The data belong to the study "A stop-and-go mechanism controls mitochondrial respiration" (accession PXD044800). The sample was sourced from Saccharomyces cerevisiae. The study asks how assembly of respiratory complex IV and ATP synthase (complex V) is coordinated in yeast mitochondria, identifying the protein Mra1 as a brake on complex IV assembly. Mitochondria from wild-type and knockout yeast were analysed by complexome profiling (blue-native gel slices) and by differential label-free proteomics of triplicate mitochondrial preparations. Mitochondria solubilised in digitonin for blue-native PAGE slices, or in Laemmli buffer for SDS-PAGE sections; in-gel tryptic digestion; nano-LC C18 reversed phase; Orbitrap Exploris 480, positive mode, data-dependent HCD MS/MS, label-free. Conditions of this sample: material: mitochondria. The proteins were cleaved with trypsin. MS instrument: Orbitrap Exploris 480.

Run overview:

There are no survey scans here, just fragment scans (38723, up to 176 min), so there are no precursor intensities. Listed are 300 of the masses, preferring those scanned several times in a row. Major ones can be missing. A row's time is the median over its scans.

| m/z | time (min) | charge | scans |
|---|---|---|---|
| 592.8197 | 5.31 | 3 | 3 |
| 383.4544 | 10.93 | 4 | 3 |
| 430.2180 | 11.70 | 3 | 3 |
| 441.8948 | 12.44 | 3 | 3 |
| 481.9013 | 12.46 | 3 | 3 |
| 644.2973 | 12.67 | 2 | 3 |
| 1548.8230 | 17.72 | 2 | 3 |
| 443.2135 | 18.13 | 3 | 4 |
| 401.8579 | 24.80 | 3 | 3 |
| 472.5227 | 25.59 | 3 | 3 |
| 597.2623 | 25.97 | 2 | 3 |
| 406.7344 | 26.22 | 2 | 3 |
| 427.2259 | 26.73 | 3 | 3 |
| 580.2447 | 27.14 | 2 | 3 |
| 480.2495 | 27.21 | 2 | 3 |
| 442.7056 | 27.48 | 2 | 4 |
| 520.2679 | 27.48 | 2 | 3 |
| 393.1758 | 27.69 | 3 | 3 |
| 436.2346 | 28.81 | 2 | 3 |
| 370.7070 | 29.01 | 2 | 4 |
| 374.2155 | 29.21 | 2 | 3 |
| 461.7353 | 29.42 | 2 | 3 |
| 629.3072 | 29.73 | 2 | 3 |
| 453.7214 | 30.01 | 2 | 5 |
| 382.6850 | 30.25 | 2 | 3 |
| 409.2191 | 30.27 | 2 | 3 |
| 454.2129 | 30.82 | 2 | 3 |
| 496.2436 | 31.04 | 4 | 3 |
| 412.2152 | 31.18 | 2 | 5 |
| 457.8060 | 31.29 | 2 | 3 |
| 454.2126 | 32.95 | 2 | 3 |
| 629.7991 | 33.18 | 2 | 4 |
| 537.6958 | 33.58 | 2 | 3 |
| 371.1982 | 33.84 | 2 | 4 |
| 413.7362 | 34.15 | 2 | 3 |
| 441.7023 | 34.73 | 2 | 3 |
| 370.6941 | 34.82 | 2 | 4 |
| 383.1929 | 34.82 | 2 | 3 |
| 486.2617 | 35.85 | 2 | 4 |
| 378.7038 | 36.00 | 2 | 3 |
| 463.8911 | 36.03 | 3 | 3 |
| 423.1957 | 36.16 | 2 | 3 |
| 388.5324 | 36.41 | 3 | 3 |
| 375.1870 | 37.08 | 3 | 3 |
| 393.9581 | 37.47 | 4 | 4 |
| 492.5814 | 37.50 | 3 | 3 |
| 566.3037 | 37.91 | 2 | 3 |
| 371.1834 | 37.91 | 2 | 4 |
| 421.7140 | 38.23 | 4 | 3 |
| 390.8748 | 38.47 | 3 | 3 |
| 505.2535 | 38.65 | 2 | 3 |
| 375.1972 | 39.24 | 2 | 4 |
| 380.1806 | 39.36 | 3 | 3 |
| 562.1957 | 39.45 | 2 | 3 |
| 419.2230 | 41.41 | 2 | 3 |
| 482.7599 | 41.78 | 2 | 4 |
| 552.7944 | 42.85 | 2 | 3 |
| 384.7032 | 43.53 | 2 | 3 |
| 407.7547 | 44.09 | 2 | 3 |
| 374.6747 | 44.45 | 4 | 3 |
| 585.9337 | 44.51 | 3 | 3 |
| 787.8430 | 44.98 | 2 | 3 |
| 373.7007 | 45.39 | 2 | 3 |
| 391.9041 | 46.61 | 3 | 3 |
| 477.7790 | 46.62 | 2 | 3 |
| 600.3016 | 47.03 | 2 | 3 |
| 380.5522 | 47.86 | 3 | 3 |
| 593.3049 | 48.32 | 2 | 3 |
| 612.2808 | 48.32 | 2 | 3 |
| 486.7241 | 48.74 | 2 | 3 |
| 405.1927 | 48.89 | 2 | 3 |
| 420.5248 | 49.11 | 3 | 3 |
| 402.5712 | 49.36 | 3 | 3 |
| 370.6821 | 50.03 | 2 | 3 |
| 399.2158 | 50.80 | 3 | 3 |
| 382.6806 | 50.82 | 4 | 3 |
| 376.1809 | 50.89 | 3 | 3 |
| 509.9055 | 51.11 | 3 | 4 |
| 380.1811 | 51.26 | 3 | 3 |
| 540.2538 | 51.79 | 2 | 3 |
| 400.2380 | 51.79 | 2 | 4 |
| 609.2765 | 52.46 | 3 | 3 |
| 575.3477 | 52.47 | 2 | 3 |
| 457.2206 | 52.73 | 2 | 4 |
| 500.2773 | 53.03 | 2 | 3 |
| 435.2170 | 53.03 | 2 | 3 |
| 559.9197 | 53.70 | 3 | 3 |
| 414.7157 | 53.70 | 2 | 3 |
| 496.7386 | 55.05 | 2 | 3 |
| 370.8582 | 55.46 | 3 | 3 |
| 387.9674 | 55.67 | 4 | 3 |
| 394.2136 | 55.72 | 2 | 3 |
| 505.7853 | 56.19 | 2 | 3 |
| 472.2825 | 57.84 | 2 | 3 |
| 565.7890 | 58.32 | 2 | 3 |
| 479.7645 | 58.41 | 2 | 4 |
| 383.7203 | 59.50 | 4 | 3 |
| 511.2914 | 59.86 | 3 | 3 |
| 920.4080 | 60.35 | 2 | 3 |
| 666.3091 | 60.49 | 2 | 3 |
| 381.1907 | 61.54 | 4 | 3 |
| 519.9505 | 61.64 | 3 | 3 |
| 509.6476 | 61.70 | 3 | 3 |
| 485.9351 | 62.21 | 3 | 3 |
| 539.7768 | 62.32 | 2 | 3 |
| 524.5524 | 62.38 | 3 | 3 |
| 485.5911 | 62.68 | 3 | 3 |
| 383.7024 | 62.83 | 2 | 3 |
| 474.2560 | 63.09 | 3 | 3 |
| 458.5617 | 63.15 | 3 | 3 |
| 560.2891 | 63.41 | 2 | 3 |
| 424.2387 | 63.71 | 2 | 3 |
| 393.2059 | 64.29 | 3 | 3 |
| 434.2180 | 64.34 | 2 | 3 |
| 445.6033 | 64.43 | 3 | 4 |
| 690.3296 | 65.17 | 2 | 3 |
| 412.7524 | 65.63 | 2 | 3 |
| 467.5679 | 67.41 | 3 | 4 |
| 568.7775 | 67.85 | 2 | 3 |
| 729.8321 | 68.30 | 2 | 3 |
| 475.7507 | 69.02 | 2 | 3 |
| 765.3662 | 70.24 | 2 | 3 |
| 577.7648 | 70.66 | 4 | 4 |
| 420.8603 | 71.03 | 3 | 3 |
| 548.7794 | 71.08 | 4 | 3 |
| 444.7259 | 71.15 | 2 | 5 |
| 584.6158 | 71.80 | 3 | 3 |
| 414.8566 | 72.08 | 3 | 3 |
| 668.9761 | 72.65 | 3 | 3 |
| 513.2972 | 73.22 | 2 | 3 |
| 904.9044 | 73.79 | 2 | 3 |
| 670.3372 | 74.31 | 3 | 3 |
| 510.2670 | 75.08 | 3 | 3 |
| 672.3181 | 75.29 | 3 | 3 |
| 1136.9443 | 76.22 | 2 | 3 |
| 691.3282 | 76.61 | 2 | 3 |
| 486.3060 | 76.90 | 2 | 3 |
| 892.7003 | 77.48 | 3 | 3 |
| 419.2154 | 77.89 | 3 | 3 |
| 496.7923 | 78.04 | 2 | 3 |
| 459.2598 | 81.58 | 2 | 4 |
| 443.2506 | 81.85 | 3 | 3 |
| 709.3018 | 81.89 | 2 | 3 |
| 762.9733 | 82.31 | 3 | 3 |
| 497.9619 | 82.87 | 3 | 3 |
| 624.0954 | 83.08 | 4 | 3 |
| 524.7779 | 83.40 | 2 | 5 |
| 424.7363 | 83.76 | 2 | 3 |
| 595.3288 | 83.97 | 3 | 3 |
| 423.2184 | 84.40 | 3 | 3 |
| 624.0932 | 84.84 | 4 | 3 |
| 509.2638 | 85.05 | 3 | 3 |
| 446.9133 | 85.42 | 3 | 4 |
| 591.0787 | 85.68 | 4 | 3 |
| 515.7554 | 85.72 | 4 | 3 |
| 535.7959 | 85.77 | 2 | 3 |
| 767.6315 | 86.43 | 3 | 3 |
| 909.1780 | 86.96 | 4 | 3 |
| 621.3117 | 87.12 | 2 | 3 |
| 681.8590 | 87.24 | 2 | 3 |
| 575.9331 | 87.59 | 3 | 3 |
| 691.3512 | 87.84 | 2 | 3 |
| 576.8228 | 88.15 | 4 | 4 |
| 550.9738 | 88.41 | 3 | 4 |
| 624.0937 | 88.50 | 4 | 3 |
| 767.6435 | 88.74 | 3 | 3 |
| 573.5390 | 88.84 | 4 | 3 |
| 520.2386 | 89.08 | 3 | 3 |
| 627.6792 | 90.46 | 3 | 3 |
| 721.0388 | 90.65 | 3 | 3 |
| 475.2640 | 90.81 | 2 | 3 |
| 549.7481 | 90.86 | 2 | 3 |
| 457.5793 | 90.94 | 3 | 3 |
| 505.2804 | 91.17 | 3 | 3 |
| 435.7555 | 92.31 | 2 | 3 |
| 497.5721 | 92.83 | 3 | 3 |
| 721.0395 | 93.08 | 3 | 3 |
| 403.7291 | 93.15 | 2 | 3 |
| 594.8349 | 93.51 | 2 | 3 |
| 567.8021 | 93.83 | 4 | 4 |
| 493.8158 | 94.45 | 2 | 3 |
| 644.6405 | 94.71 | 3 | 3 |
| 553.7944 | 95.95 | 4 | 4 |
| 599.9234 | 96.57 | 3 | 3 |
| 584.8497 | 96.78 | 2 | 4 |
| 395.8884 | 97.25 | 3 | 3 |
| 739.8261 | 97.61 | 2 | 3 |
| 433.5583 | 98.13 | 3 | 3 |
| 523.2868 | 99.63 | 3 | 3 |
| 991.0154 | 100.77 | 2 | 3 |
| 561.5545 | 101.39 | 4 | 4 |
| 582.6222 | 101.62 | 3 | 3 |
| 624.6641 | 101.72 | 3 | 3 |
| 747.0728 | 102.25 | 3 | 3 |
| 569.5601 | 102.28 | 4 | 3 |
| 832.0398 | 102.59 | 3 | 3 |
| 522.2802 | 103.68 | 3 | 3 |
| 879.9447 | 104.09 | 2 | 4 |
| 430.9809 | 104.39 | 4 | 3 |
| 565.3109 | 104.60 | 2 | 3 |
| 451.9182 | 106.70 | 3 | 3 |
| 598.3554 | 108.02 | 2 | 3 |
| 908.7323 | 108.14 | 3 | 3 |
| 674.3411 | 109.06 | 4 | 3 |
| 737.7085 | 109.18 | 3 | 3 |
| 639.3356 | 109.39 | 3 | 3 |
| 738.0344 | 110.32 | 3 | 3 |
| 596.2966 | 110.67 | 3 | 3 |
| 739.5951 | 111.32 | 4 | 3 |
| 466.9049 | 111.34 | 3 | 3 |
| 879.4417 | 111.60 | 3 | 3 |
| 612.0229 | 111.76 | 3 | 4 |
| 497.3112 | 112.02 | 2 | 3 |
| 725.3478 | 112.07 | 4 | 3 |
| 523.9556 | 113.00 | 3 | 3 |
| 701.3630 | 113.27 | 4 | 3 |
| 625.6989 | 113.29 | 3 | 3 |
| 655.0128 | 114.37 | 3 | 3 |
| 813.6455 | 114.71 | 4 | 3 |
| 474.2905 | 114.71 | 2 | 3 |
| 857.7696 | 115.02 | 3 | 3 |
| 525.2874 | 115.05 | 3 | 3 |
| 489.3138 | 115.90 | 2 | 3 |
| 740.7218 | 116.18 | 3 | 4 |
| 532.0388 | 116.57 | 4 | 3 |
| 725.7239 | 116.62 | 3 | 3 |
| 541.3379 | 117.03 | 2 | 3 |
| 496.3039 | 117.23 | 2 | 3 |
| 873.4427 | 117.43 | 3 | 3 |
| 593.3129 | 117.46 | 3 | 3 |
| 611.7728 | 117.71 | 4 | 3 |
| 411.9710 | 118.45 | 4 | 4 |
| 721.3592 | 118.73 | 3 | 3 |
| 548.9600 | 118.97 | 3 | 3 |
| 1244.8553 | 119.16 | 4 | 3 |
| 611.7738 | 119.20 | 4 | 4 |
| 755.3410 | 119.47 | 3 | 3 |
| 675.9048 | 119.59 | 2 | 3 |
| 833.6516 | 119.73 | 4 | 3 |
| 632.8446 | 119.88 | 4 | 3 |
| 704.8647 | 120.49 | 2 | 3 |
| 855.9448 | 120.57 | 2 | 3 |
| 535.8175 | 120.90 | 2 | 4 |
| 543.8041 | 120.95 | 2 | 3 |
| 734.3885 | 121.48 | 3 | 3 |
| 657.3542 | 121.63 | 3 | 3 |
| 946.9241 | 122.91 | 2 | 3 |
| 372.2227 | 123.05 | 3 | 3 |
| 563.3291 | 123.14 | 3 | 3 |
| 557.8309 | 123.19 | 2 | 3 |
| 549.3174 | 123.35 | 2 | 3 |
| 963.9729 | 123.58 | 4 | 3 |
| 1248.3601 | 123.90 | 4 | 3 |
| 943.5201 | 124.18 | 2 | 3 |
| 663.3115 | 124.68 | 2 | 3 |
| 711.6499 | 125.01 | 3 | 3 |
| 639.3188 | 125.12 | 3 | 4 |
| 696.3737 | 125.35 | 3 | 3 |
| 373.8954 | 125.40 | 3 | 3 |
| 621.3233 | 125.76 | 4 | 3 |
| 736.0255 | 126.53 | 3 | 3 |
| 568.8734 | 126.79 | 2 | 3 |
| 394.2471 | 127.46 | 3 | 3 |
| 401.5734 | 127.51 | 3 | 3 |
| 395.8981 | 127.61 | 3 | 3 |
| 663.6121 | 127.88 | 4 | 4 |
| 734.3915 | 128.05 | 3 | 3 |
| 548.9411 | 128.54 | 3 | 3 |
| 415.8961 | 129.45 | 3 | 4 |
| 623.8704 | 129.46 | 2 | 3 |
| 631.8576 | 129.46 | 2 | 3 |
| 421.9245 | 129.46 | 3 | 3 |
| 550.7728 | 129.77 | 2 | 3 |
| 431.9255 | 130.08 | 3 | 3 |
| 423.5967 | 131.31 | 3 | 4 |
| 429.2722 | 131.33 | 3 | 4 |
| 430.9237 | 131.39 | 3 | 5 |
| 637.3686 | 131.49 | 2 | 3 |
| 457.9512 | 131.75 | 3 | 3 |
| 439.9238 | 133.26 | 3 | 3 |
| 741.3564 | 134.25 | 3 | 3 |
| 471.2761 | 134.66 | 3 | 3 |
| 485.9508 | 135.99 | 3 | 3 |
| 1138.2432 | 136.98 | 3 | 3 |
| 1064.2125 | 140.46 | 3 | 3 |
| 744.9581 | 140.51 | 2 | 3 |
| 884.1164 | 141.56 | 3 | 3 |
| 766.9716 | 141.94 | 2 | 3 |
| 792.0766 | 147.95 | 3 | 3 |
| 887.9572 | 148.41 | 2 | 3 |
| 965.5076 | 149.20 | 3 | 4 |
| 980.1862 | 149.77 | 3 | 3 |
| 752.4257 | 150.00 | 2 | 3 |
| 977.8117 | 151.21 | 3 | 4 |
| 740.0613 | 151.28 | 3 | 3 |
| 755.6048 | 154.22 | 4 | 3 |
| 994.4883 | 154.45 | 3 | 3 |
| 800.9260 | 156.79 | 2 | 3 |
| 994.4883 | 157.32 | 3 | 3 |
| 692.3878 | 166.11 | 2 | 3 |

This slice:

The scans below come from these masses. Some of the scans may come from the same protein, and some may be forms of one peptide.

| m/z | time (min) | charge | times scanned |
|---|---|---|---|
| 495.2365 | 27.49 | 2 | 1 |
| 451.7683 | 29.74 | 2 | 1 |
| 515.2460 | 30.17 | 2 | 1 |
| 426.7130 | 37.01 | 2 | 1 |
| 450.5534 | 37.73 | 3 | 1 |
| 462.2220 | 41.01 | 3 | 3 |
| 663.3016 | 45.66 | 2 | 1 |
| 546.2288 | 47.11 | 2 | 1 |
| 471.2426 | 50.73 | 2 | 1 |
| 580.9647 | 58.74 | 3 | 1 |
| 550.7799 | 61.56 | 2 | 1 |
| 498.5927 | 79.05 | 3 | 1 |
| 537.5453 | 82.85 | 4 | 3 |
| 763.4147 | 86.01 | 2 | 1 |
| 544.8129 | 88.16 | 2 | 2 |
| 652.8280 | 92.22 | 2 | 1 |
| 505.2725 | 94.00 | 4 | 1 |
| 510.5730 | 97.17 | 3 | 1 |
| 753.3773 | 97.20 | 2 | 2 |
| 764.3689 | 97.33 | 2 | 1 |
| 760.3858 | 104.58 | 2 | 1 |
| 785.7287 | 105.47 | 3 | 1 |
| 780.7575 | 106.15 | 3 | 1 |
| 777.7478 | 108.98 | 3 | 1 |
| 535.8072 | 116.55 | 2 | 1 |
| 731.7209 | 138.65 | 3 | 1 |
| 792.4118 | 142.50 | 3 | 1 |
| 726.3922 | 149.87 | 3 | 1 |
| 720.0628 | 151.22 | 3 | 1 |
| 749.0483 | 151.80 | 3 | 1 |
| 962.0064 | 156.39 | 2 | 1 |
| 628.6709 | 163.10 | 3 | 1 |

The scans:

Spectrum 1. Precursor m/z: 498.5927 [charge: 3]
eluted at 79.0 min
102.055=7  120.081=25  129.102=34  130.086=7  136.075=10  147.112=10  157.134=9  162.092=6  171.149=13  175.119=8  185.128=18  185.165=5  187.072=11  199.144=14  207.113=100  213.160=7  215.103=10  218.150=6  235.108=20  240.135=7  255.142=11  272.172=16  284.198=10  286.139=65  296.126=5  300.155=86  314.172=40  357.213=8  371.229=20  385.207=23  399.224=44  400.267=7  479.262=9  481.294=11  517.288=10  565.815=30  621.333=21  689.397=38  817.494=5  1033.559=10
Putative peptide: SFEPSEKPIFNAK
Conf.: secure
Annotation:
* 147.112 = y1
* 218.150 = y2
* 479.262 = y4
* 240.135 = y4^2
* 689.397 = y6
* 817.494 = y7
* 1033.559 = y9
* 517.288 = y9^2
* 565.815 = y10^2
* 235.108 = b2
* 129.102 = y1-18
* 130.086 = y1-17
* 621.333 = y11-18^2
* 207.113 = a2
* 102.055 = immonium E
* 120.081 = immonium F

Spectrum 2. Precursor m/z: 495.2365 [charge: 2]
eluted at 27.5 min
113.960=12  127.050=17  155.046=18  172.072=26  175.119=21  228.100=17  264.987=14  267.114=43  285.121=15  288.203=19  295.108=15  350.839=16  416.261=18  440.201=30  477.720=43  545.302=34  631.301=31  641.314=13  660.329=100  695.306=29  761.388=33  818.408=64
Putative peptide: GNGTDEQIR
Conf.: secure
Annotation:
* 175.119 = y1
* 288.203 = y2
* 416.261 = y3
* 545.302 = y4
* 660.329 = y5
* 761.388 = y6
* 818.408 = y7
* 172.072 = b2
* 155.046 = b2-17

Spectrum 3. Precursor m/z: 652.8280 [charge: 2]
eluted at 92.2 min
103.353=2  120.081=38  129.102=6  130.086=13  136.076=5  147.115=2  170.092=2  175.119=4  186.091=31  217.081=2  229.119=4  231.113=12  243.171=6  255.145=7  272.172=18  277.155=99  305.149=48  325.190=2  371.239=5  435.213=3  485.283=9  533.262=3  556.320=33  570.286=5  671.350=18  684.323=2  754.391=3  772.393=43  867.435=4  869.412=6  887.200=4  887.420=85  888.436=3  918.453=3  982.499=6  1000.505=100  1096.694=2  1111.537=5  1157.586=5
Putative peptide: no peptide assigned

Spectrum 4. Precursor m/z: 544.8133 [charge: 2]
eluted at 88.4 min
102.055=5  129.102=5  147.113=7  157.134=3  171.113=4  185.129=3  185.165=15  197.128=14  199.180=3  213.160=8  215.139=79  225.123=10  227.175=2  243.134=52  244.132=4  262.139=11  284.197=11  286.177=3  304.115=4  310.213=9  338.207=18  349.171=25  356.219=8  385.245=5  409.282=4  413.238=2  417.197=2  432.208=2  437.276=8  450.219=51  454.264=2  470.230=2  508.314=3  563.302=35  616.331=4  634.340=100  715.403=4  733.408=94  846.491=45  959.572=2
Putative peptide: ELIVAITSDK
Conf.: secure
Annotation:
* 147.113 = y1
* 262.139 = y2
* 349.171 = y3
* 450.219 = y4
* 563.302 = y5
* 634.340 = y6
* 733.408 = y7
* 846.491 = y8
* 959.572 = y9
* 243.134 = b2
* 356.219 = b3
* 129.102 = y1-18
* 432.208 = y4-18
* 616.331 = y6-18
* 715.403 = y7-18
* 225.123 = b2-18
* 338.207 = b3-18
* 437.276 = b4-18
* 508.314 = b5-18
* 102.055 = a1
* 215.139 = a2
* 157.134 = int(AI-28)
* 171.113 = int(VA)
* 185.129 = int(AI)
* 185.165 = int(IV-28)
* 199.180 = int(LI-28)
* 213.160 = int(IV)
* 227.175 = int(LI)
* 284.197 = int(IVA)
* 286.177 = int(AIT)
* 304.115 = int(TSD)
* 385.245 = int(VAIT)
* 417.197 = int(ITSD)

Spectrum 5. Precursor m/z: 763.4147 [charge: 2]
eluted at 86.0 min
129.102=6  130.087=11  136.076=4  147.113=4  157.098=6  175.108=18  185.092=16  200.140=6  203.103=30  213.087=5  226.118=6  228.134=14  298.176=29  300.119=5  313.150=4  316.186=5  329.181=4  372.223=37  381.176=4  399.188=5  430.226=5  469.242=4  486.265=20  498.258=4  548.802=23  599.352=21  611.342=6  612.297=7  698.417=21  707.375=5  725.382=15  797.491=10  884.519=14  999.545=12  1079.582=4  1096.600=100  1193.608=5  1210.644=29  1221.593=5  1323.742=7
Putative peptide: TTINPDSVVLNPQK
Conf.: secure
Annotation:
* 147.113 = y1
* 372.223 = y3
* 486.265 = y4
* 599.352 = y5
* 698.417 = y6
* 797.491 = y7
* 884.519 = y8
* 999.545 = y9
* 1096.600 = y10
* 548.802 = y10^2
* 1210.644 = y11
* 1323.742 = y12
* 203.103 = b2
* 316.186 = b3
* 430.226 = b4
* 129.102 = y1-18
* 130.087 = y1-17
* 469.242 = y4-17
* 1079.582 = y10-17
* 1193.608 = y11-17
* 185.092 = b2-18
* 298.176 = b3-18
* 175.108 = a2
* 200.140 = int(IN-28)
* 213.087 = int(PD)
* 226.118 = int(PQ)
* 228.134 = int(IN)
* 300.119 = int(PDS)
* 329.181 = int(TIN)
* 399.188 = int(PDSV)
* 498.258 = int(PDSVV)
* 611.342 = int(PDSVVL)

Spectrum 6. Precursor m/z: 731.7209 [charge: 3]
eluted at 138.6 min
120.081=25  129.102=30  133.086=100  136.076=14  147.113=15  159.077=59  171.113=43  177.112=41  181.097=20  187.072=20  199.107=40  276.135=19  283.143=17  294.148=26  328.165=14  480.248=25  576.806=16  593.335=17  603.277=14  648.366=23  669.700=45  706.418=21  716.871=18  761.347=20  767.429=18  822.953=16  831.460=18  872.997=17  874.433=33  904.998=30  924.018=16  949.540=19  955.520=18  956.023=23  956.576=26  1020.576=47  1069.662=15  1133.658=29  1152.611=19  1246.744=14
Putative peptide: DAPTFQESALIADKLLSVM[+15.9949]K
Conf.: secure
Annotation:
* 147.113 = y1
* 294.148 = y2
* 480.248 = y4
* 593.335 = y5
* 706.418 = y6
* 949.540 = y8
* 1020.576 = y9
* 1133.658 = y10
* 1246.744 = y11
* 767.429 = y14^2
* 831.460 = y15^2
* 904.998 = y16^2
* 955.520 = y17^2
* 669.700 = y18^3
* 187.072 = b2
* 129.102 = y1-18
* 956.576 = y9-64
* 1069.662 = y10-64
* 822.953 = y15-17^2
* 872.997 = y16-64^2
* 159.077 = a2
* 603.277 = int(PTFQE)
* 120.081 = immonium F
* 956.023 = y17^2 13C

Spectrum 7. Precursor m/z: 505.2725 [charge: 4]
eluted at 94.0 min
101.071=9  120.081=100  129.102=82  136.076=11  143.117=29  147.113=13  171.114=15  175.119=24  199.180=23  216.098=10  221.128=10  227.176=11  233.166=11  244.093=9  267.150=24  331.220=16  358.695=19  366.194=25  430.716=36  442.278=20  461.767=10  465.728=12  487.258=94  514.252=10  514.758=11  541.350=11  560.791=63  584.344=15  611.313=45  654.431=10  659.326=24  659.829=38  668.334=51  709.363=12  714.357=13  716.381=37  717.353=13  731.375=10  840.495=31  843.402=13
Putative peptide: IKVDQVNTFLESSPERR
Conf.: secure
Annotation:
* 175.119 = y1
* 331.220 = y2
* 731.375 = y6
* 366.194 = y6^2
* 430.716 = y7^2
* 487.258 = y8^2
* 560.791 = y9^2
* 611.313 = y10^2
* 668.334 = y11^2
* 584.344 = b5
* 714.357 = y6-17
* 843.402 = y7-17
* 659.326 = y11-18^2
* 659.829 = y11-17^2
* 709.363 = y12-17^2
* 216.098 = int(NT)
* 244.093 = int(DQ)
* 101.071 = immonium Q
* 120.081 = immonium F

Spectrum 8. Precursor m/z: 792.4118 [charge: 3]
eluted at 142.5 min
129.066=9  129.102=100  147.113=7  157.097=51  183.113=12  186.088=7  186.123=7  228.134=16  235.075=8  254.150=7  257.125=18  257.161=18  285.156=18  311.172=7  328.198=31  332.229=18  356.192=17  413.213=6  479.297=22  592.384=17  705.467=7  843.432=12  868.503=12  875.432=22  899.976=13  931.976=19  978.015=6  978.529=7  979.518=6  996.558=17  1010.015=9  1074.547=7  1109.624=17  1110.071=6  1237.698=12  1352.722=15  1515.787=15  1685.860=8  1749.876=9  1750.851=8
Putative peptide: SVAGAGVISMYDQLQ[+0.9840]M[+15.9949]ILFGKK picked at isotope +2
Conf.: outside chance
Competing matches: SVAGAGVISMYDQ[+0.9840]LQM[+15.9949]ILFGKK picked at isotope +2 (outside chance)
Annotation for the first candidate:
* 147.113 = y1
* 332.229 = y3
* 479.297 = y4
* 592.384 = y5
* 705.467 = y6
* 129.102 = y1-18

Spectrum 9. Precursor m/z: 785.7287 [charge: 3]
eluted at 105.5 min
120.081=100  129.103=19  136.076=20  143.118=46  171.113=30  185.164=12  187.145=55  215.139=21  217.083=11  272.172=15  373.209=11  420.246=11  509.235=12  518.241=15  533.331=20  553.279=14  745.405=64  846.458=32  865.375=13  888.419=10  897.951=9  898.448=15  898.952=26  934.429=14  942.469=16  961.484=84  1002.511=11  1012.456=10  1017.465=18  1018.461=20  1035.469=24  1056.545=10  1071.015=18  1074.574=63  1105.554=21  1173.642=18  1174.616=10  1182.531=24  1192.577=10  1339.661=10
Putative peptide: AVYDKQNDTFVIDTPDLTATK
Conf.: secure
Annotation:
* 420.246 = y4
* 533.331 = y5
* 745.405 = y7
* 373.209 = y7^2
* 846.458 = y8
* 961.484 = y9
* 1074.574 = y10
* 1173.642 = y11
* 171.113 = b2
* 934.429 = b8
* 1035.469 = b9
* 518.241 = b9^2
* 129.103 = y1-18
* 1002.511 = y18-18^2
* 1017.465 = b9-18
* 1018.461 = b9-17
* 509.235 = b9-18^2
* 143.118 = a2
* 187.145 = int(LT-28)
* 215.139 = int(LT)
* 217.083 = int(DT)
* 120.081 = immonium F
* 136.076 = immonium Y

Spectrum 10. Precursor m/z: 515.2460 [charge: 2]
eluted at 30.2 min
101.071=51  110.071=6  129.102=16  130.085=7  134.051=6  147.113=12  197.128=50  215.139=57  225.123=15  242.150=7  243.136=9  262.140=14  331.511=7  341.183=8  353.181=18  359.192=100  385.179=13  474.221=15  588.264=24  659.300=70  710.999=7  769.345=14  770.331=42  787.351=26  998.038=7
Putative peptide: ELQANDPDK
Conf.: secure
Annotation:
* 147.113 = y1
* 262.140 = y2
* 359.192 = y3
* 474.221 = y4
* 588.264 = y5
* 659.300 = y6
* 243.136 = b2
* 129.102 = y1-18
* 130.085 = y1-17
* 341.183 = y3-18
* 769.345 = y7-18
* 770.331 = y7-17
* 385.179 = y7-18^2
* 225.123 = b2-18
* 353.181 = b3-18
* 215.139 = a2
* 242.150 = int(LQ)
* 101.071 = immonium Q

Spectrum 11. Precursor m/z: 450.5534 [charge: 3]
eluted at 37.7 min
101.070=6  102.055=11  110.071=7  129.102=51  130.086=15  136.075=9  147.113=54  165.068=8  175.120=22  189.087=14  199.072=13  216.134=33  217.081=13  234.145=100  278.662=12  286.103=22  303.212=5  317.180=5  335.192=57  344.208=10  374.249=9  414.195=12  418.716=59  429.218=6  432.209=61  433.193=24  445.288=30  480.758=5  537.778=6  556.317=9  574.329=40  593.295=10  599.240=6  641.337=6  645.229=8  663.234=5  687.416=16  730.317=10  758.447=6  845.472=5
Putative peptide: M[+15.9949]QNDSALEAAKR
Conf.: secure
Annotation:
* 175.120 = y1
* 303.212 = y2
* 374.249 = y3
* 445.288 = y4
* 574.329 = y5
* 687.416 = y6
* 344.208 = y6^2
* 758.447 = y7
* 845.472 = y8
* 480.758 = y9^2
* 537.778 = y10^2
* 663.234 = b6
* 556.317 = y5-18
* 278.662 = y5-18^2
* 593.295 = y11-17^2
* 599.240 = b6-64
* 645.229 = b6-18
* 429.218 = precursor-64^3
* 101.070 = immonium Q
* 102.055 = immonium E

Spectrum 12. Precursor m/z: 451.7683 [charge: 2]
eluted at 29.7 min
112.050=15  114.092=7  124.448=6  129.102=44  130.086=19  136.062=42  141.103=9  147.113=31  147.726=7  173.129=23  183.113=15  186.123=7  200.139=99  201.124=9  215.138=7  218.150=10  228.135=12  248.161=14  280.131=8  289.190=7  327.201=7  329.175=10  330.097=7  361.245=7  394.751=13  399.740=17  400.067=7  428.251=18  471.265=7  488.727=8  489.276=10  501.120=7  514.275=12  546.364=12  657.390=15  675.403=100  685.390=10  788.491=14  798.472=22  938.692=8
Putative peptide: NIEK[+57.0215]ITK
Conf.: favoured
Annotation:
* 147.113 = y1
* 248.161 = y2
* 361.245 = y3
* 546.364 = y4
* 675.403 = y5
* 788.491 = y6
* 394.751 = y6^2
* 228.135 = b2
* 129.102 = y1-18
* 130.086 = y1-17
* 657.390 = y5-18
* 200.139 = a2
* 215.138 = int(IT)
* 428.251 = int(IEK[+57.0215])

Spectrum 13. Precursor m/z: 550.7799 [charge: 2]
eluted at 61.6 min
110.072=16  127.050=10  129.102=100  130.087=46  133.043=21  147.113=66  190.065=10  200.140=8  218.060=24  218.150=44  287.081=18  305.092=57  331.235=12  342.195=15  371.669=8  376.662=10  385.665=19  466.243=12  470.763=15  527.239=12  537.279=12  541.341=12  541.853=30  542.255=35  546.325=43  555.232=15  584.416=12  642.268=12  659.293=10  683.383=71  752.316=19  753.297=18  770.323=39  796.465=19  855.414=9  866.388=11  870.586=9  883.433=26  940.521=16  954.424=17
Putative peptide: C[+57.0215]GSIHSQLAK
Conf.: secure
Annotation:
* 147.113 = y1
* 218.150 = y2
* 331.235 = y3
* 546.325 = y5
* 683.383 = y6
* 342.195 = y6^2
* 796.465 = y7
* 940.521 = y9
* 470.763 = y9^2
* 218.060 = b2
* 305.092 = b3
* 555.232 = b5
* 642.268 = b6
* 770.323 = b7
* 385.665 = b7^2
* 129.102 = y1-18
* 130.087 = y1-17
* 200.140 = y2-18
* 287.081 = b3-18
* 752.316 = b7-18
* 753.297 = b7-17
* 376.662 = b7-18^2
* 866.388 = b8-17
* 133.043 = a1
* 190.065 = a2
* 527.239 = a5
* 466.243 = int(IHSQ)
* 110.072 = immonium H

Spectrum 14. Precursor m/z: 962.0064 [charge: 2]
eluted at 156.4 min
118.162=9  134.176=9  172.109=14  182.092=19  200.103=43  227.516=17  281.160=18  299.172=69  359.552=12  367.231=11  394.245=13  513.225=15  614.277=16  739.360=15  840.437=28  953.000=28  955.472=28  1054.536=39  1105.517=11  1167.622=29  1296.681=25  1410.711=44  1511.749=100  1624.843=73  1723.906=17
Putative peptide: unassigned

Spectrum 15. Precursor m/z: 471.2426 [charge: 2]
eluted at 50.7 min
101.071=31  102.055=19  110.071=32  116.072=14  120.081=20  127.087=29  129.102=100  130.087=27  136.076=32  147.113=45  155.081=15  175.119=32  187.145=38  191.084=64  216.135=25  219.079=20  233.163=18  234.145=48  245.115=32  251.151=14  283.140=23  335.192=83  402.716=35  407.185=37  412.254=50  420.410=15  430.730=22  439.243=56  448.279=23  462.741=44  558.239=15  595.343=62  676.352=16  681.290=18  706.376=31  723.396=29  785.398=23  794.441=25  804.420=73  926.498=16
Putative peptide: M[+15.9949]AQFITSK
Conf.: secure
Annotation:
* 147.113 = y1
* 234.145 = y2
* 335.192 = y3
* 448.279 = y4
* 595.343 = y5
* 723.396 = y6
* 794.441 = y7
* 219.079 = b2
* 129.102 = y1-18
* 130.087 = y1-17
* 216.135 = y2-18
* 706.376 = y6-17
* 155.081 = b2-64
* 283.140 = b3-64
* 191.084 = a2
* 439.243 = precursor-64^2
* 101.071 = immonium Q
* 120.081 = immonium F

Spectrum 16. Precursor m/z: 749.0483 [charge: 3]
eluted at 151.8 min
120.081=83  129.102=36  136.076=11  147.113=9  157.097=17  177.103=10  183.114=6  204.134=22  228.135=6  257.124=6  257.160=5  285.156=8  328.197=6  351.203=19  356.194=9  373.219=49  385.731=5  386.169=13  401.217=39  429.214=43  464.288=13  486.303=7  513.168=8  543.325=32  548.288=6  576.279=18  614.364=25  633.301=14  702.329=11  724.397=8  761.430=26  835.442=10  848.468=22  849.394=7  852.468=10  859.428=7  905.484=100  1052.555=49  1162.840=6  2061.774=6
Putative peptide: SVAGAGVISMYDQ[+0.9840]LQM[+15.9949]ILFGK
Conf.: uncertain
Competing matches: SVAGAGVISMYDQLQM[+15.9949]ILFGK picked at isotope +1 (uncertain)
Deamidation and a 13C precursor both add about 1 Da.
Annotation for the first candidate:
* 147.113 = y1
* 204.134 = y2
* 351.203 = y3
* 464.288 = y4
* 852.468 = y7
* 129.102 = y1-18
* 835.442 = y7-17
* 228.135 = int(VAG)
* 257.124 = int(AGAG)
* 285.156 = int(GAGV)
* 120.081 = immonium F
* 136.076 = immonium Y

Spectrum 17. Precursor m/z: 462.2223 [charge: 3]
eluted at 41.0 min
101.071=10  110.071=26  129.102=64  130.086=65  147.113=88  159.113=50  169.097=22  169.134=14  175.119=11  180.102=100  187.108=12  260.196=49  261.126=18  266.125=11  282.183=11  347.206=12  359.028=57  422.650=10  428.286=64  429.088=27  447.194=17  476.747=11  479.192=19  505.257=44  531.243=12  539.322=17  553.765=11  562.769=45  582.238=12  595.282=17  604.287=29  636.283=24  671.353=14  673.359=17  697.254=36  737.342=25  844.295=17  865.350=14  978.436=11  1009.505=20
Putative peptide: IM[+15.9949]N[+0.9840]GSGDHQPALK
Conf.: secure
Annotation:
* 147.113 = y1
* 260.196 = y2
* 428.286 = y4
* 347.206 = y6^2
* 476.747 = y9^2
* 1009.505 = y10
* 505.257 = y10^2
* 562.769 = y11^2
* 636.283 = y12^2
* 261.126 = b2
* 479.192 = b9^2
* 129.102 = y1-18
* 130.086 = y1-17
* 539.322 = y5-17
* 553.765 = y11-18^2
* 604.287 = y12-64^2
* 169.097 = int(PA)
* 266.125 = int(HQ)
* 282.183 = int(PAL)
* 101.071 = immonium Q
* 110.071 = immonium H

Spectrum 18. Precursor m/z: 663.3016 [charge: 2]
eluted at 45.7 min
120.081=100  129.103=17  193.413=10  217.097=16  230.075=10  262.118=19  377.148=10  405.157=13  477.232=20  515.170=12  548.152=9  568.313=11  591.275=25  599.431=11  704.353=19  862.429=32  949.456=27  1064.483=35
Putative peptide: FNDSGTINSNEK
Conf.: secure
Annotation:
* 477.232 = y4
* 591.275 = y5
* 704.353 = y6
* 862.429 = y8
* 949.456 = y9
* 1064.483 = y10
* 262.118 = b2
* 377.148 = b3
* 129.103 = y1-18
* 120.081 = immonium F

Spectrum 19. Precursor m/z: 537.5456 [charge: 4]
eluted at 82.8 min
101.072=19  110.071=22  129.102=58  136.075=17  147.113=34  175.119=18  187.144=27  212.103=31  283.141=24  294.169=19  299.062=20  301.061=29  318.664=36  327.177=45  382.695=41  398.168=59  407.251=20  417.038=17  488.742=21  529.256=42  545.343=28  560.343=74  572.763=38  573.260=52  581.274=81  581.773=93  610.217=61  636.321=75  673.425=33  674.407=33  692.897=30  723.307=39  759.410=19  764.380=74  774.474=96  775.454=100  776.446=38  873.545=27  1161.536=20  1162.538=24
Putative peptide: RHLNDQPNADIVTIGDKIK
Conf.: secure
Annotation:
* 147.113 = y1
* 560.343 = y5
* 673.425 = y6
* 774.474 = y7
* 873.545 = y8
* 294.169 = b2
* 407.251 = b3
* 636.321 = b5
* 318.664 = b5^2
* 764.380 = b6
* 382.695 = b6^2
* 1161.536 = b10
* 581.274 = b10^2
* 129.102 = y1-18
* 572.763 = b10-17^2
* 212.103 = int(PN)
* 283.141 = int(PNA)
* 398.168 = int(PNAD)
* 101.072 = immonium Q
* 110.071 = immonium H
* 573.260 = b10-17^2 13C
* 581.773 = b10^2 13C
* 1162.538 = b10 13C

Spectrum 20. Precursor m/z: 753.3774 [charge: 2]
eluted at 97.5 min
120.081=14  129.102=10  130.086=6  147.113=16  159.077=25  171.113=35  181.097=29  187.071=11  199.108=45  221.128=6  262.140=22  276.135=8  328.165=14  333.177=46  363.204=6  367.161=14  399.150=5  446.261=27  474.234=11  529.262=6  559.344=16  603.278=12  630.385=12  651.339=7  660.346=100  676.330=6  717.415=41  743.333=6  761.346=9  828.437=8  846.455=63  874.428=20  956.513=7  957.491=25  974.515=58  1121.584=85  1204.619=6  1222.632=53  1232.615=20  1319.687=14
Against scan 6, this peptide measures about 687.40 Da lighter. The peaks in common include that scan's b2 and y1. Moved by the same mass: that scan's y8 to 262.140 (y2 here), y9 to 333.177 (y3 here), y10 to 446.261 (y4 here), y11 to 559.344 (y5 here).
Putative peptide: DAPTFQESALIADK
Conf.: secure
Annotation:
* 147.113 = y1
* 262.140 = y2
* 333.177 = y3
* 446.261 = y4
* 559.344 = y5
* 630.385 = y6
* 717.415 = y7
* 846.455 = y8
* 974.515 = y9
* 1121.584 = y10
* 1222.632 = y11
* 1319.687 = y12
* 660.346 = y12^2
* 187.071 = b2
* 129.102 = y1-18
* 130.086 = y1-17
* 956.513 = y9-18
* 957.491 = y9-17
* 1204.619 = y11-18
* 651.339 = y12-18^2
* 367.161 = b4-18
* 159.077 = a2
* 171.113 = int(PT-28)
* 181.097 = int(PT-18)
* 199.108 = int(PT)
* 276.135 = int(FQ)
* 474.234 = int(PTFQ)
* 603.278 = int(PTFQE)
* 120.081 = immonium F

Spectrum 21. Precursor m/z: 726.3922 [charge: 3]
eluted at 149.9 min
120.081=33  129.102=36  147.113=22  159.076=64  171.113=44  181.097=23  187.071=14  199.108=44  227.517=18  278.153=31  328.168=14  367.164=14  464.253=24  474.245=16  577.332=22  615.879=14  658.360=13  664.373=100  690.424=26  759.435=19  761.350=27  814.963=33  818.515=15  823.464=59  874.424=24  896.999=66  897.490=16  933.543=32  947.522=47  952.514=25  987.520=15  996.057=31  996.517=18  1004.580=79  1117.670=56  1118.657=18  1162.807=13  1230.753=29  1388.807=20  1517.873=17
Compared with scan 6, the neutral mass is about 15.99 Da lighter. Shared peaks include scan 6's b2 and y1. Shifted by that mass: scan 6's y4 to 464.253, y6 to 690.424, y8 to 933.543, y9 to 1004.580, y10 to 1117.670.
Putative peptide: DAPTFQESALIADKLLSVMK
Conf.: secure
Annotation:
* 147.113 = y1
* 278.153 = y2
* 464.253 = y4
* 577.332 = y5
* 690.424 = y6
* 818.515 = y7
* 933.543 = y8
* 1004.580 = y9
* 1117.670 = y10
* 1230.753 = y11
* 615.879 = y11^2
* 1388.807 = y13
* 1517.873 = y14
* 759.435 = y14^2
* 823.464 = y15^2
* 896.999 = y16^2
* 947.522 = y17^2
* 996.057 = y18^2
* 187.071 = b2
* 129.102 = y1-18
* 367.164 = b4-18
* 159.076 = a2
* 171.113 = int(PT-28)
* 181.097 = int(PT-18)
* 199.108 = int(PT)
* 120.081 = immonium F

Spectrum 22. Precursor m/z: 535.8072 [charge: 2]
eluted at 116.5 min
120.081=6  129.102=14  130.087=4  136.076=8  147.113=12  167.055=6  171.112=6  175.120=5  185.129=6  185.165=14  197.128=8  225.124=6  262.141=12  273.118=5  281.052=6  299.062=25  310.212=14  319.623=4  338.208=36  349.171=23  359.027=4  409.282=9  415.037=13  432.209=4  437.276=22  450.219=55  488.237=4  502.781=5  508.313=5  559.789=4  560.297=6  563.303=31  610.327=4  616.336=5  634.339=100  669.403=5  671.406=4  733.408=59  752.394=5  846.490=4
Compared with scan 4, the neutral mass is about 18.01 Da lighter. The peaks in common include scan 4's y1, y2, y3, y4, y5, y6, y7 and y8. Shifted by that mass: scan 4's b2 to 225.124, b3 to 338.208.
Putative peptide: [-18.0106]-ELIVAITSDK
Conf.: favoured
Annotation:
* 147.113 = y1
* 262.141 = y2
* 349.171 = y3
* 450.219 = y4
* 563.303 = y5
* 634.339 = y6
* 733.408 = y7
* 846.490 = y8
* 225.124 = b2
* 338.208 = b3
* 437.276 = b4
* 508.313 = b5
* 129.102 = y1-18
* 130.087 = y1-17
* 432.209 = y4-18
* 197.128 = a2
* 310.212 = a3
* 409.282 = a4
* 171.112 = int(VA)
* 185.129 = int(AI)

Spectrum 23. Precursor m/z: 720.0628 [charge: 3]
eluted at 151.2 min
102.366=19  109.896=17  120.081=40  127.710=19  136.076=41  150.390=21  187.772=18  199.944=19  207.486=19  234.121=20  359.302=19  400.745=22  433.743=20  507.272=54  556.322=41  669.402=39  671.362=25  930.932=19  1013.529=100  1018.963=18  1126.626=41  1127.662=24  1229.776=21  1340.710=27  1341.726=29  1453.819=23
Putative peptide: TRQAVITNELVDIITGASSLG
Conf.: probable
Annotation:
* 556.322 = b5
* 669.402 = b6
* 1013.529 = b9
* 507.272 = b9^2
* 1126.626 = b10
* 1340.710 = b12
* 1453.819 = b13
* 433.743 = b8-18^2

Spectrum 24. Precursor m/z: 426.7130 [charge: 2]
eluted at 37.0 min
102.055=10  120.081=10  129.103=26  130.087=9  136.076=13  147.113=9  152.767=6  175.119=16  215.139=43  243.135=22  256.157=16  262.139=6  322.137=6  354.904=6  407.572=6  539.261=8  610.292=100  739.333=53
Putative peptide: LEANSYR
Conf.: probable
Annotation:
* 175.119 = y1
* 539.261 = y4
* 610.292 = y5
* 739.333 = y6
* 243.135 = b2
* 215.139 = a2
* 102.055 = immonium E
* 136.076 = immonium Y

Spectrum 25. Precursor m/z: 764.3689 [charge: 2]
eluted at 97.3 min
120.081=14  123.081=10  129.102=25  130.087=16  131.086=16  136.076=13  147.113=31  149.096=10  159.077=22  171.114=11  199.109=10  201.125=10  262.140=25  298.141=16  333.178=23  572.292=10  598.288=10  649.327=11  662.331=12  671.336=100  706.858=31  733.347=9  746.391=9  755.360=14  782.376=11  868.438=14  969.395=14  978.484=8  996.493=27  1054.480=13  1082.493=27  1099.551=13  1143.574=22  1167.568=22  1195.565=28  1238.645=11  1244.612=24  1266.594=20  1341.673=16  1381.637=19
Against scan 20, the neutral mass is about 21.98 Da heavier. The peaks in common include that scan's y1, y2 and y3. Moved by the same mass: that scan's y8 to 868.438, y9 to 996.493, y10 to 1143.574, y11 to 1244.612, y12 to 1341.673.
Putative peptide: DAPTFQESALIADK plus a sodium ion in place of a proton (+21.982 Da), site not determined
Conf.: probable
Annotation:
* 147.113 = y1
* 262.140 = y2
* 333.178 = y3
* 868.438 = y8
* 996.493 = y9
* 1143.574 = y10
* 572.292 = y10^2
* 1244.612 = y11
* 1341.673 = y12
* 671.336 = y12^2
* 706.858 = y13^2
* 969.395 = b9
* 1082.493 = b10
* 1195.565 = b11
* 1266.594 = b12
* 1381.637 = b13
* 129.102 = y1-18
* 130.087 = y1-17
* 978.484 = y9-18
* 662.331 = y12-18^2
* 159.077 = a2
* 1054.480 = a10
* 1167.568 = a11
* 755.360 = precursor-18^2
* 171.114 = int(PT-28)
* 199.109 = int(PT)
* 120.081 = immonium F

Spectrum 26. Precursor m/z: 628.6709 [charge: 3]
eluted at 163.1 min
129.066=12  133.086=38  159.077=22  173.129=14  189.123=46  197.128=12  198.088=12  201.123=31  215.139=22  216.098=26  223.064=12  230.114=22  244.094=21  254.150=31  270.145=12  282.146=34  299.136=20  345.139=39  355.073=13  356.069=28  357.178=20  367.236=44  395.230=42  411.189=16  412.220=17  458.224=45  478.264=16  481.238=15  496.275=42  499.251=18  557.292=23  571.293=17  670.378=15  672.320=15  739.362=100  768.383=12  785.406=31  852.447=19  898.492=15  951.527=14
Against scan 23, the neutral mass is about 274.18 Da lighter. Moved by the same mass: that scan's b5 to 282.146 (b3 here), b6 to 395.230 (b4 here), b9 to 739.362 (b7 here), b10 to 852.447 (b8 here).
Putative peptide: [-17.0265]-QAVITNELVDIITGASSLG
Conf.: probable
Annotation:
* 189.123 = y2
* 282.146 = b3
* 395.230 = b4
* 496.275 = b5
* 739.362 = b7
* 852.447 = b8
* 951.527 = b9
* 478.264 = b5-18
* 254.150 = a3
* 367.236 = a4
* 198.088 = int(GAS-18)
* 216.098 = int(GAS)
* 230.114 = int(TGA)
* 345.139 = int(TNE)
* 357.178 = int(NEL)
* 458.224 = int(ITNE)

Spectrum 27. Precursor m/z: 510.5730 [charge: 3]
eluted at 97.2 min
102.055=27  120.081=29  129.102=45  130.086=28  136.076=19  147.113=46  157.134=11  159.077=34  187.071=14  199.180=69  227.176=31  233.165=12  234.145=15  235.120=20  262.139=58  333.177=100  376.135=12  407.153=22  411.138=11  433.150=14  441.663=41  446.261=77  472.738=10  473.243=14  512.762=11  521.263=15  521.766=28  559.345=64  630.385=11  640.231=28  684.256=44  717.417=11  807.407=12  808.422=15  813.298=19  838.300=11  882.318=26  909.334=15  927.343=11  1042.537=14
Relative to scan 20, the neutral mass is about 23.96 Da heavier. Recurring here: that scan's y1, y2, y3, y4, y5, y6 and y7.
Putative peptide: DAPTFQESALIADK with an aluminium ion in place of three protons (+23.958 Da); the site is not settled
Conf.: probable
Annotation:
* 147.113 = y1
* 262.139 = y2
* 333.177 = y3
* 446.261 = y4
* 559.345 = y5
* 630.385 = y6
* 717.417 = y7
* 684.256 = b6
* 813.298 = b7
* 129.102 = y1-18
* 130.086 = y1-17
* 882.318 = b8-18
* 159.077 = int(SA)
* 187.071 = int(AD)
* 199.180 = int(LI-28)
* 227.176 = int(LI)
* 102.055 = immonium E
* 120.081 = immonium F

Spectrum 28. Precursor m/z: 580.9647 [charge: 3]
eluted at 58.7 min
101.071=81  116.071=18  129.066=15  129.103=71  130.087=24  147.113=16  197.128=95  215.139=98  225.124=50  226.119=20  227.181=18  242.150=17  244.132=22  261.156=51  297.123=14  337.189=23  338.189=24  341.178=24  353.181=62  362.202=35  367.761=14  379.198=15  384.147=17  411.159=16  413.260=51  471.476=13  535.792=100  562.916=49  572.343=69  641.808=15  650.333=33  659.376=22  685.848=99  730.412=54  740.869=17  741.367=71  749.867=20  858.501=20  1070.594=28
Putative peptide: ELQANDPDKASPLTNK
Conf.: secure
Annotation:
* 147.113 = y1
* 261.156 = y2
* 362.202 = y3
* 572.343 = y5
* 659.376 = y6
* 730.412 = y7
* 858.501 = y8
* 1070.594 = y10
* 535.792 = y10^2
* 650.333 = y12^2
* 685.848 = y13^2
* 749.867 = y14^2
* 740.869 = b14^2
* 129.103 = y1-18
* 130.087 = y1-17
* 244.132 = y2-17
* 641.808 = y12-17^2
* 741.367 = y14-17^2
* 225.124 = b2-18
* 353.181 = b3-18
* 215.139 = a2
* 242.150 = int(LQ)
* 101.071 = immonium Q

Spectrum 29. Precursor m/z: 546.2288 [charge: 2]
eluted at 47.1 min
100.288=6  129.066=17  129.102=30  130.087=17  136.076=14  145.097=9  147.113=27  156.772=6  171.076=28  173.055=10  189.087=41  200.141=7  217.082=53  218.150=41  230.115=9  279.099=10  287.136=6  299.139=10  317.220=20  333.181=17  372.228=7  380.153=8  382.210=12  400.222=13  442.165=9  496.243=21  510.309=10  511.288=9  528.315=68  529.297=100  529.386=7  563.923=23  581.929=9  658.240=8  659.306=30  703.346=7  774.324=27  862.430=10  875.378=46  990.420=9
Putative peptide: TDTDYYDAK
Conf.: secure
Annotation:
* 147.113 = y1
* 218.150 = y2
* 333.181 = y3
* 496.243 = y4
* 659.306 = y5
* 774.324 = y6
* 875.378 = y7
* 990.420 = y8
* 217.082 = b2
* 129.102 = y1-18
* 130.087 = y1-17
* 200.141 = y2-18
* 189.087 = a2
* 279.099 = int(DY)
* 442.165 = int(DYY)
* 136.076 = immonium Y

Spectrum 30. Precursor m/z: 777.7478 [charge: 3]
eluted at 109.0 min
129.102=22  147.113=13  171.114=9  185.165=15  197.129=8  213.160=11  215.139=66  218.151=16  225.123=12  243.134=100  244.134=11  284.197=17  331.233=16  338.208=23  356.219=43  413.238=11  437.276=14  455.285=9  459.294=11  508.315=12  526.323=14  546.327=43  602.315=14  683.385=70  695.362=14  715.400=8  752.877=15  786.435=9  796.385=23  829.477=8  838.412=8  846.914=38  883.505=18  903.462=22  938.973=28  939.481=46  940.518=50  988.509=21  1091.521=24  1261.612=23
Relative to scan 13, the neutral mass is about 1230.68 Da heavier. The peaks in common include that scan's y1, y2, y3, y5, y6 and y9.
Putative peptide: ELIVAITSDKGLC[+47.9847]GSIHSQLAK
Conf.: probable
Annotation:
* 147.113 = y1
* 218.151 = y2
* 331.233 = y3
* 459.294 = y4
* 546.327 = y5
* 683.385 = y6
* 883.505 = y8
* 940.518 = y9
* 1091.521 = y10
* 1261.612 = y12
* 695.362 = y13^2
* 752.877 = y14^2
* 796.385 = y15^2
* 846.914 = y16^2
* 903.462 = y17^2
* 938.973 = y18^2
* 988.509 = y19^2
* 243.134 = b2
* 356.219 = b3
* 455.285 = b4
* 526.323 = b5
* 129.102 = y1-18
* 838.412 = y16-17^2
* 225.123 = b2-18
* 338.208 = b3-18
* 437.276 = b4-18
* 508.315 = b5-18
* 215.139 = a2
* 171.114 = int(VA)
* 185.165 = int(IV-28)
* 213.160 = int(IV)
* 284.197 = int(IVA)
* 939.481 = y18^2 13C

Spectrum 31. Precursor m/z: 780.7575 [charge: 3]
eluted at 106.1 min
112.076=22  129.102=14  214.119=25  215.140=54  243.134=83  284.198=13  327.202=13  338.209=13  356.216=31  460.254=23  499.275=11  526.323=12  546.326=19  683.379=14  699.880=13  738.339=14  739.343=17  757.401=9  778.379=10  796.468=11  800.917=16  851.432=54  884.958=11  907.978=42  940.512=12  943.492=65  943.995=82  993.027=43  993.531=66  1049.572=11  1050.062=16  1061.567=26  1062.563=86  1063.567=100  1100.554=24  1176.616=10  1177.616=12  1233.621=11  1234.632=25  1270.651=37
Compared with scan 30, this peptide measures about 9.03 Da heavier. The peaks in common include scan 30's b2, b3, b5, y5, y6 and y9. Shifted by that mass, divided by the ion's charge: scan 30's y10 to 1100.554, y12 to 1270.651, y13^2 to 699.880, y14^2 to 757.401, y15^2 to 800.917.
Putative peptide: ELIVAITSDKGLC[+57.0215]GSIHSQLAK
Conf.: secure
Annotation:
* 546.326 = y5
* 683.379 = y6
* 796.468 = y7
* 940.512 = y9
* 1100.554 = y10
* 1270.651 = y12
* 699.880 = y13^2
* 757.401 = y14^2
* 800.917 = y15^2
* 851.432 = y16^2
* 907.978 = y17^2
* 943.492 = y18^2
* 993.027 = y19^2
* 1049.572 = y20^2
* 243.134 = b2
* 356.216 = b3
* 526.323 = b5
* 129.102 = y1-18
* 338.209 = b3-18
* 215.140 = a2
* 284.198 = int(IVA)
* 943.995 = y18^2 13C
* 993.531 = y19^2 13C

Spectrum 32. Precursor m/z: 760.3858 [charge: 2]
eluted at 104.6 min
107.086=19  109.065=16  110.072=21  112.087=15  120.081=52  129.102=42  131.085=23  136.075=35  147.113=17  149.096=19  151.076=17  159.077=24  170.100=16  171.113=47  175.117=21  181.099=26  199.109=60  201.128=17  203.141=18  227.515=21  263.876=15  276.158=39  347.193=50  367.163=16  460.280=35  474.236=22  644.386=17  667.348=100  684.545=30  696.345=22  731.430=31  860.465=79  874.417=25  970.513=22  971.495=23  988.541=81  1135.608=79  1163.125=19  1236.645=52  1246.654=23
Putative peptide: not identified

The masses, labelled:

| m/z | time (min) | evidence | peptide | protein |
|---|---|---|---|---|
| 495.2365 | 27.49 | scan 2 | GNGTDEQIR | POX1 |
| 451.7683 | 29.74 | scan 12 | NIEK[+57.0215]ITK (uncertain) | ATP3, if the peptide is right |
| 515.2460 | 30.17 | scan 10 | ELQANDPDK | POX1 |
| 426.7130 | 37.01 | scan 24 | LEANSYR | DSS1 |
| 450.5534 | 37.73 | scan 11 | M[+15.9949]QNDSALEAAKR | DIC1 |
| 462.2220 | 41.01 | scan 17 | IM[+15.9949]N[+0.9840]GSGDHQPALK | DIC1 |
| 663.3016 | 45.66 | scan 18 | FNDSGTINSNEK | PEX13 |
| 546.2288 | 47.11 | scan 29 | TDTDYYDAK | POX1 |
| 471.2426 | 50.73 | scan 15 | M[+15.9949]AQFITSK | ECM31 |
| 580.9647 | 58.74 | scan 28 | ELQANDPDKASPLTNK | POX1 |
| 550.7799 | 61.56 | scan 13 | C[+57.0215]GSIHSQLAK | ATP3 |
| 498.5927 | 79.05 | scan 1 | SFEPSEKPIFNAK | ATP3 |
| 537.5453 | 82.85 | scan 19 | RHLNDQPNADIVTIGDKIK | ATP3 |
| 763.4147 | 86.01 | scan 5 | TTINPDSVVLNPQK | POX1 |
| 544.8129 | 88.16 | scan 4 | ELIVAITSDK | ATP3 |
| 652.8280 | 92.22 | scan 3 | unlabelled | - |
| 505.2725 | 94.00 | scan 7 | IKVDQVNTFLESSPERR | POX1 |
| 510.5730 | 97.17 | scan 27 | DAPTFQESALIADK with an aluminium ion in place of three protons (+23.958 Da) (unlocalised) | ATP3 |
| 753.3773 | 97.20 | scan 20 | DAPTFQESALIADK | ATP3 |
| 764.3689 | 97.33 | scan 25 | DAPTFQESALIADK plus a sodium ion in place of a proton (+21.982 Da), site not determined | ATP3 |
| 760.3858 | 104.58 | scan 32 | unlabelled | - |
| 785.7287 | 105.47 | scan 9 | AVYDKQNDTFVIDTPDLTATK | POX1 |
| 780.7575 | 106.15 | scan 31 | ELIVAITSDKGLC[+57.0215]GSIHSQLAK | ATP3 |
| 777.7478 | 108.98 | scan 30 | ELIVAITSDKGLC[+47.9847]GSIHSQLAK | ATP3 |
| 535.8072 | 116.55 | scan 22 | [-18.0106]-ELIVAITSDK (uncertain) | ATP3, if the peptide is right |
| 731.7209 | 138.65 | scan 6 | DAPTFQESALIADKLLSVM[+15.9949]K | ATP3 |
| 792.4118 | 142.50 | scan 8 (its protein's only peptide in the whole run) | SVAGAGVISMYDQLQ[+0.9840]M[+15.9949]ILFGKK picked at isotope +2 (only a guess) | AAC3, if the peptide is right (rests on one peptide) |
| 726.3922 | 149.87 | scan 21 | DAPTFQESALIADKLLSVMK | ATP3 |
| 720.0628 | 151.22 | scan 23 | TRQAVITNELVDIITGASSLG | ATP3 |
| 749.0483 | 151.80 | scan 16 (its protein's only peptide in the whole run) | SVAGAGVISMYDQ[+0.9840]LQM[+15.9949]ILFGK (uncertain) | AAC3 (rests on one peptide) |
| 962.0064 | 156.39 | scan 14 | unlabelled | - |
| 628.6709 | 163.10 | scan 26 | [-17.0265]-QAVITNELVDIITGASSLG | ATP3 |

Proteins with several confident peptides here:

- Scans 1, 4, 6, 13, 19, 20, 21, 23, 25, 26, 27, 30 and 31: 9 peptides of ATP synthase subunit gamma, mitochondrial (ATP3, P38077). These scans cover residues 105-126, 130-148, 169-188, 207-219 and 291-311 of its 311 residues. Scans 12 and 22 may belong here too.
- Scans 2, 5, 7, 9, 10, 28 and 29: 7 peptides of Acyl-coenzyme A oxidase (POX1, P13711). These scans cover residues 5-18, 29-45, 63-71, 109-124, 160-168 and 204-224 of its 748 residues.
- Scans 11 and 17: 2 peptides of Mitochondrial dicarboxylate transporter (DIC1, Q06143). These scans cover residues 133-144 and 235-247 of its 298 residues.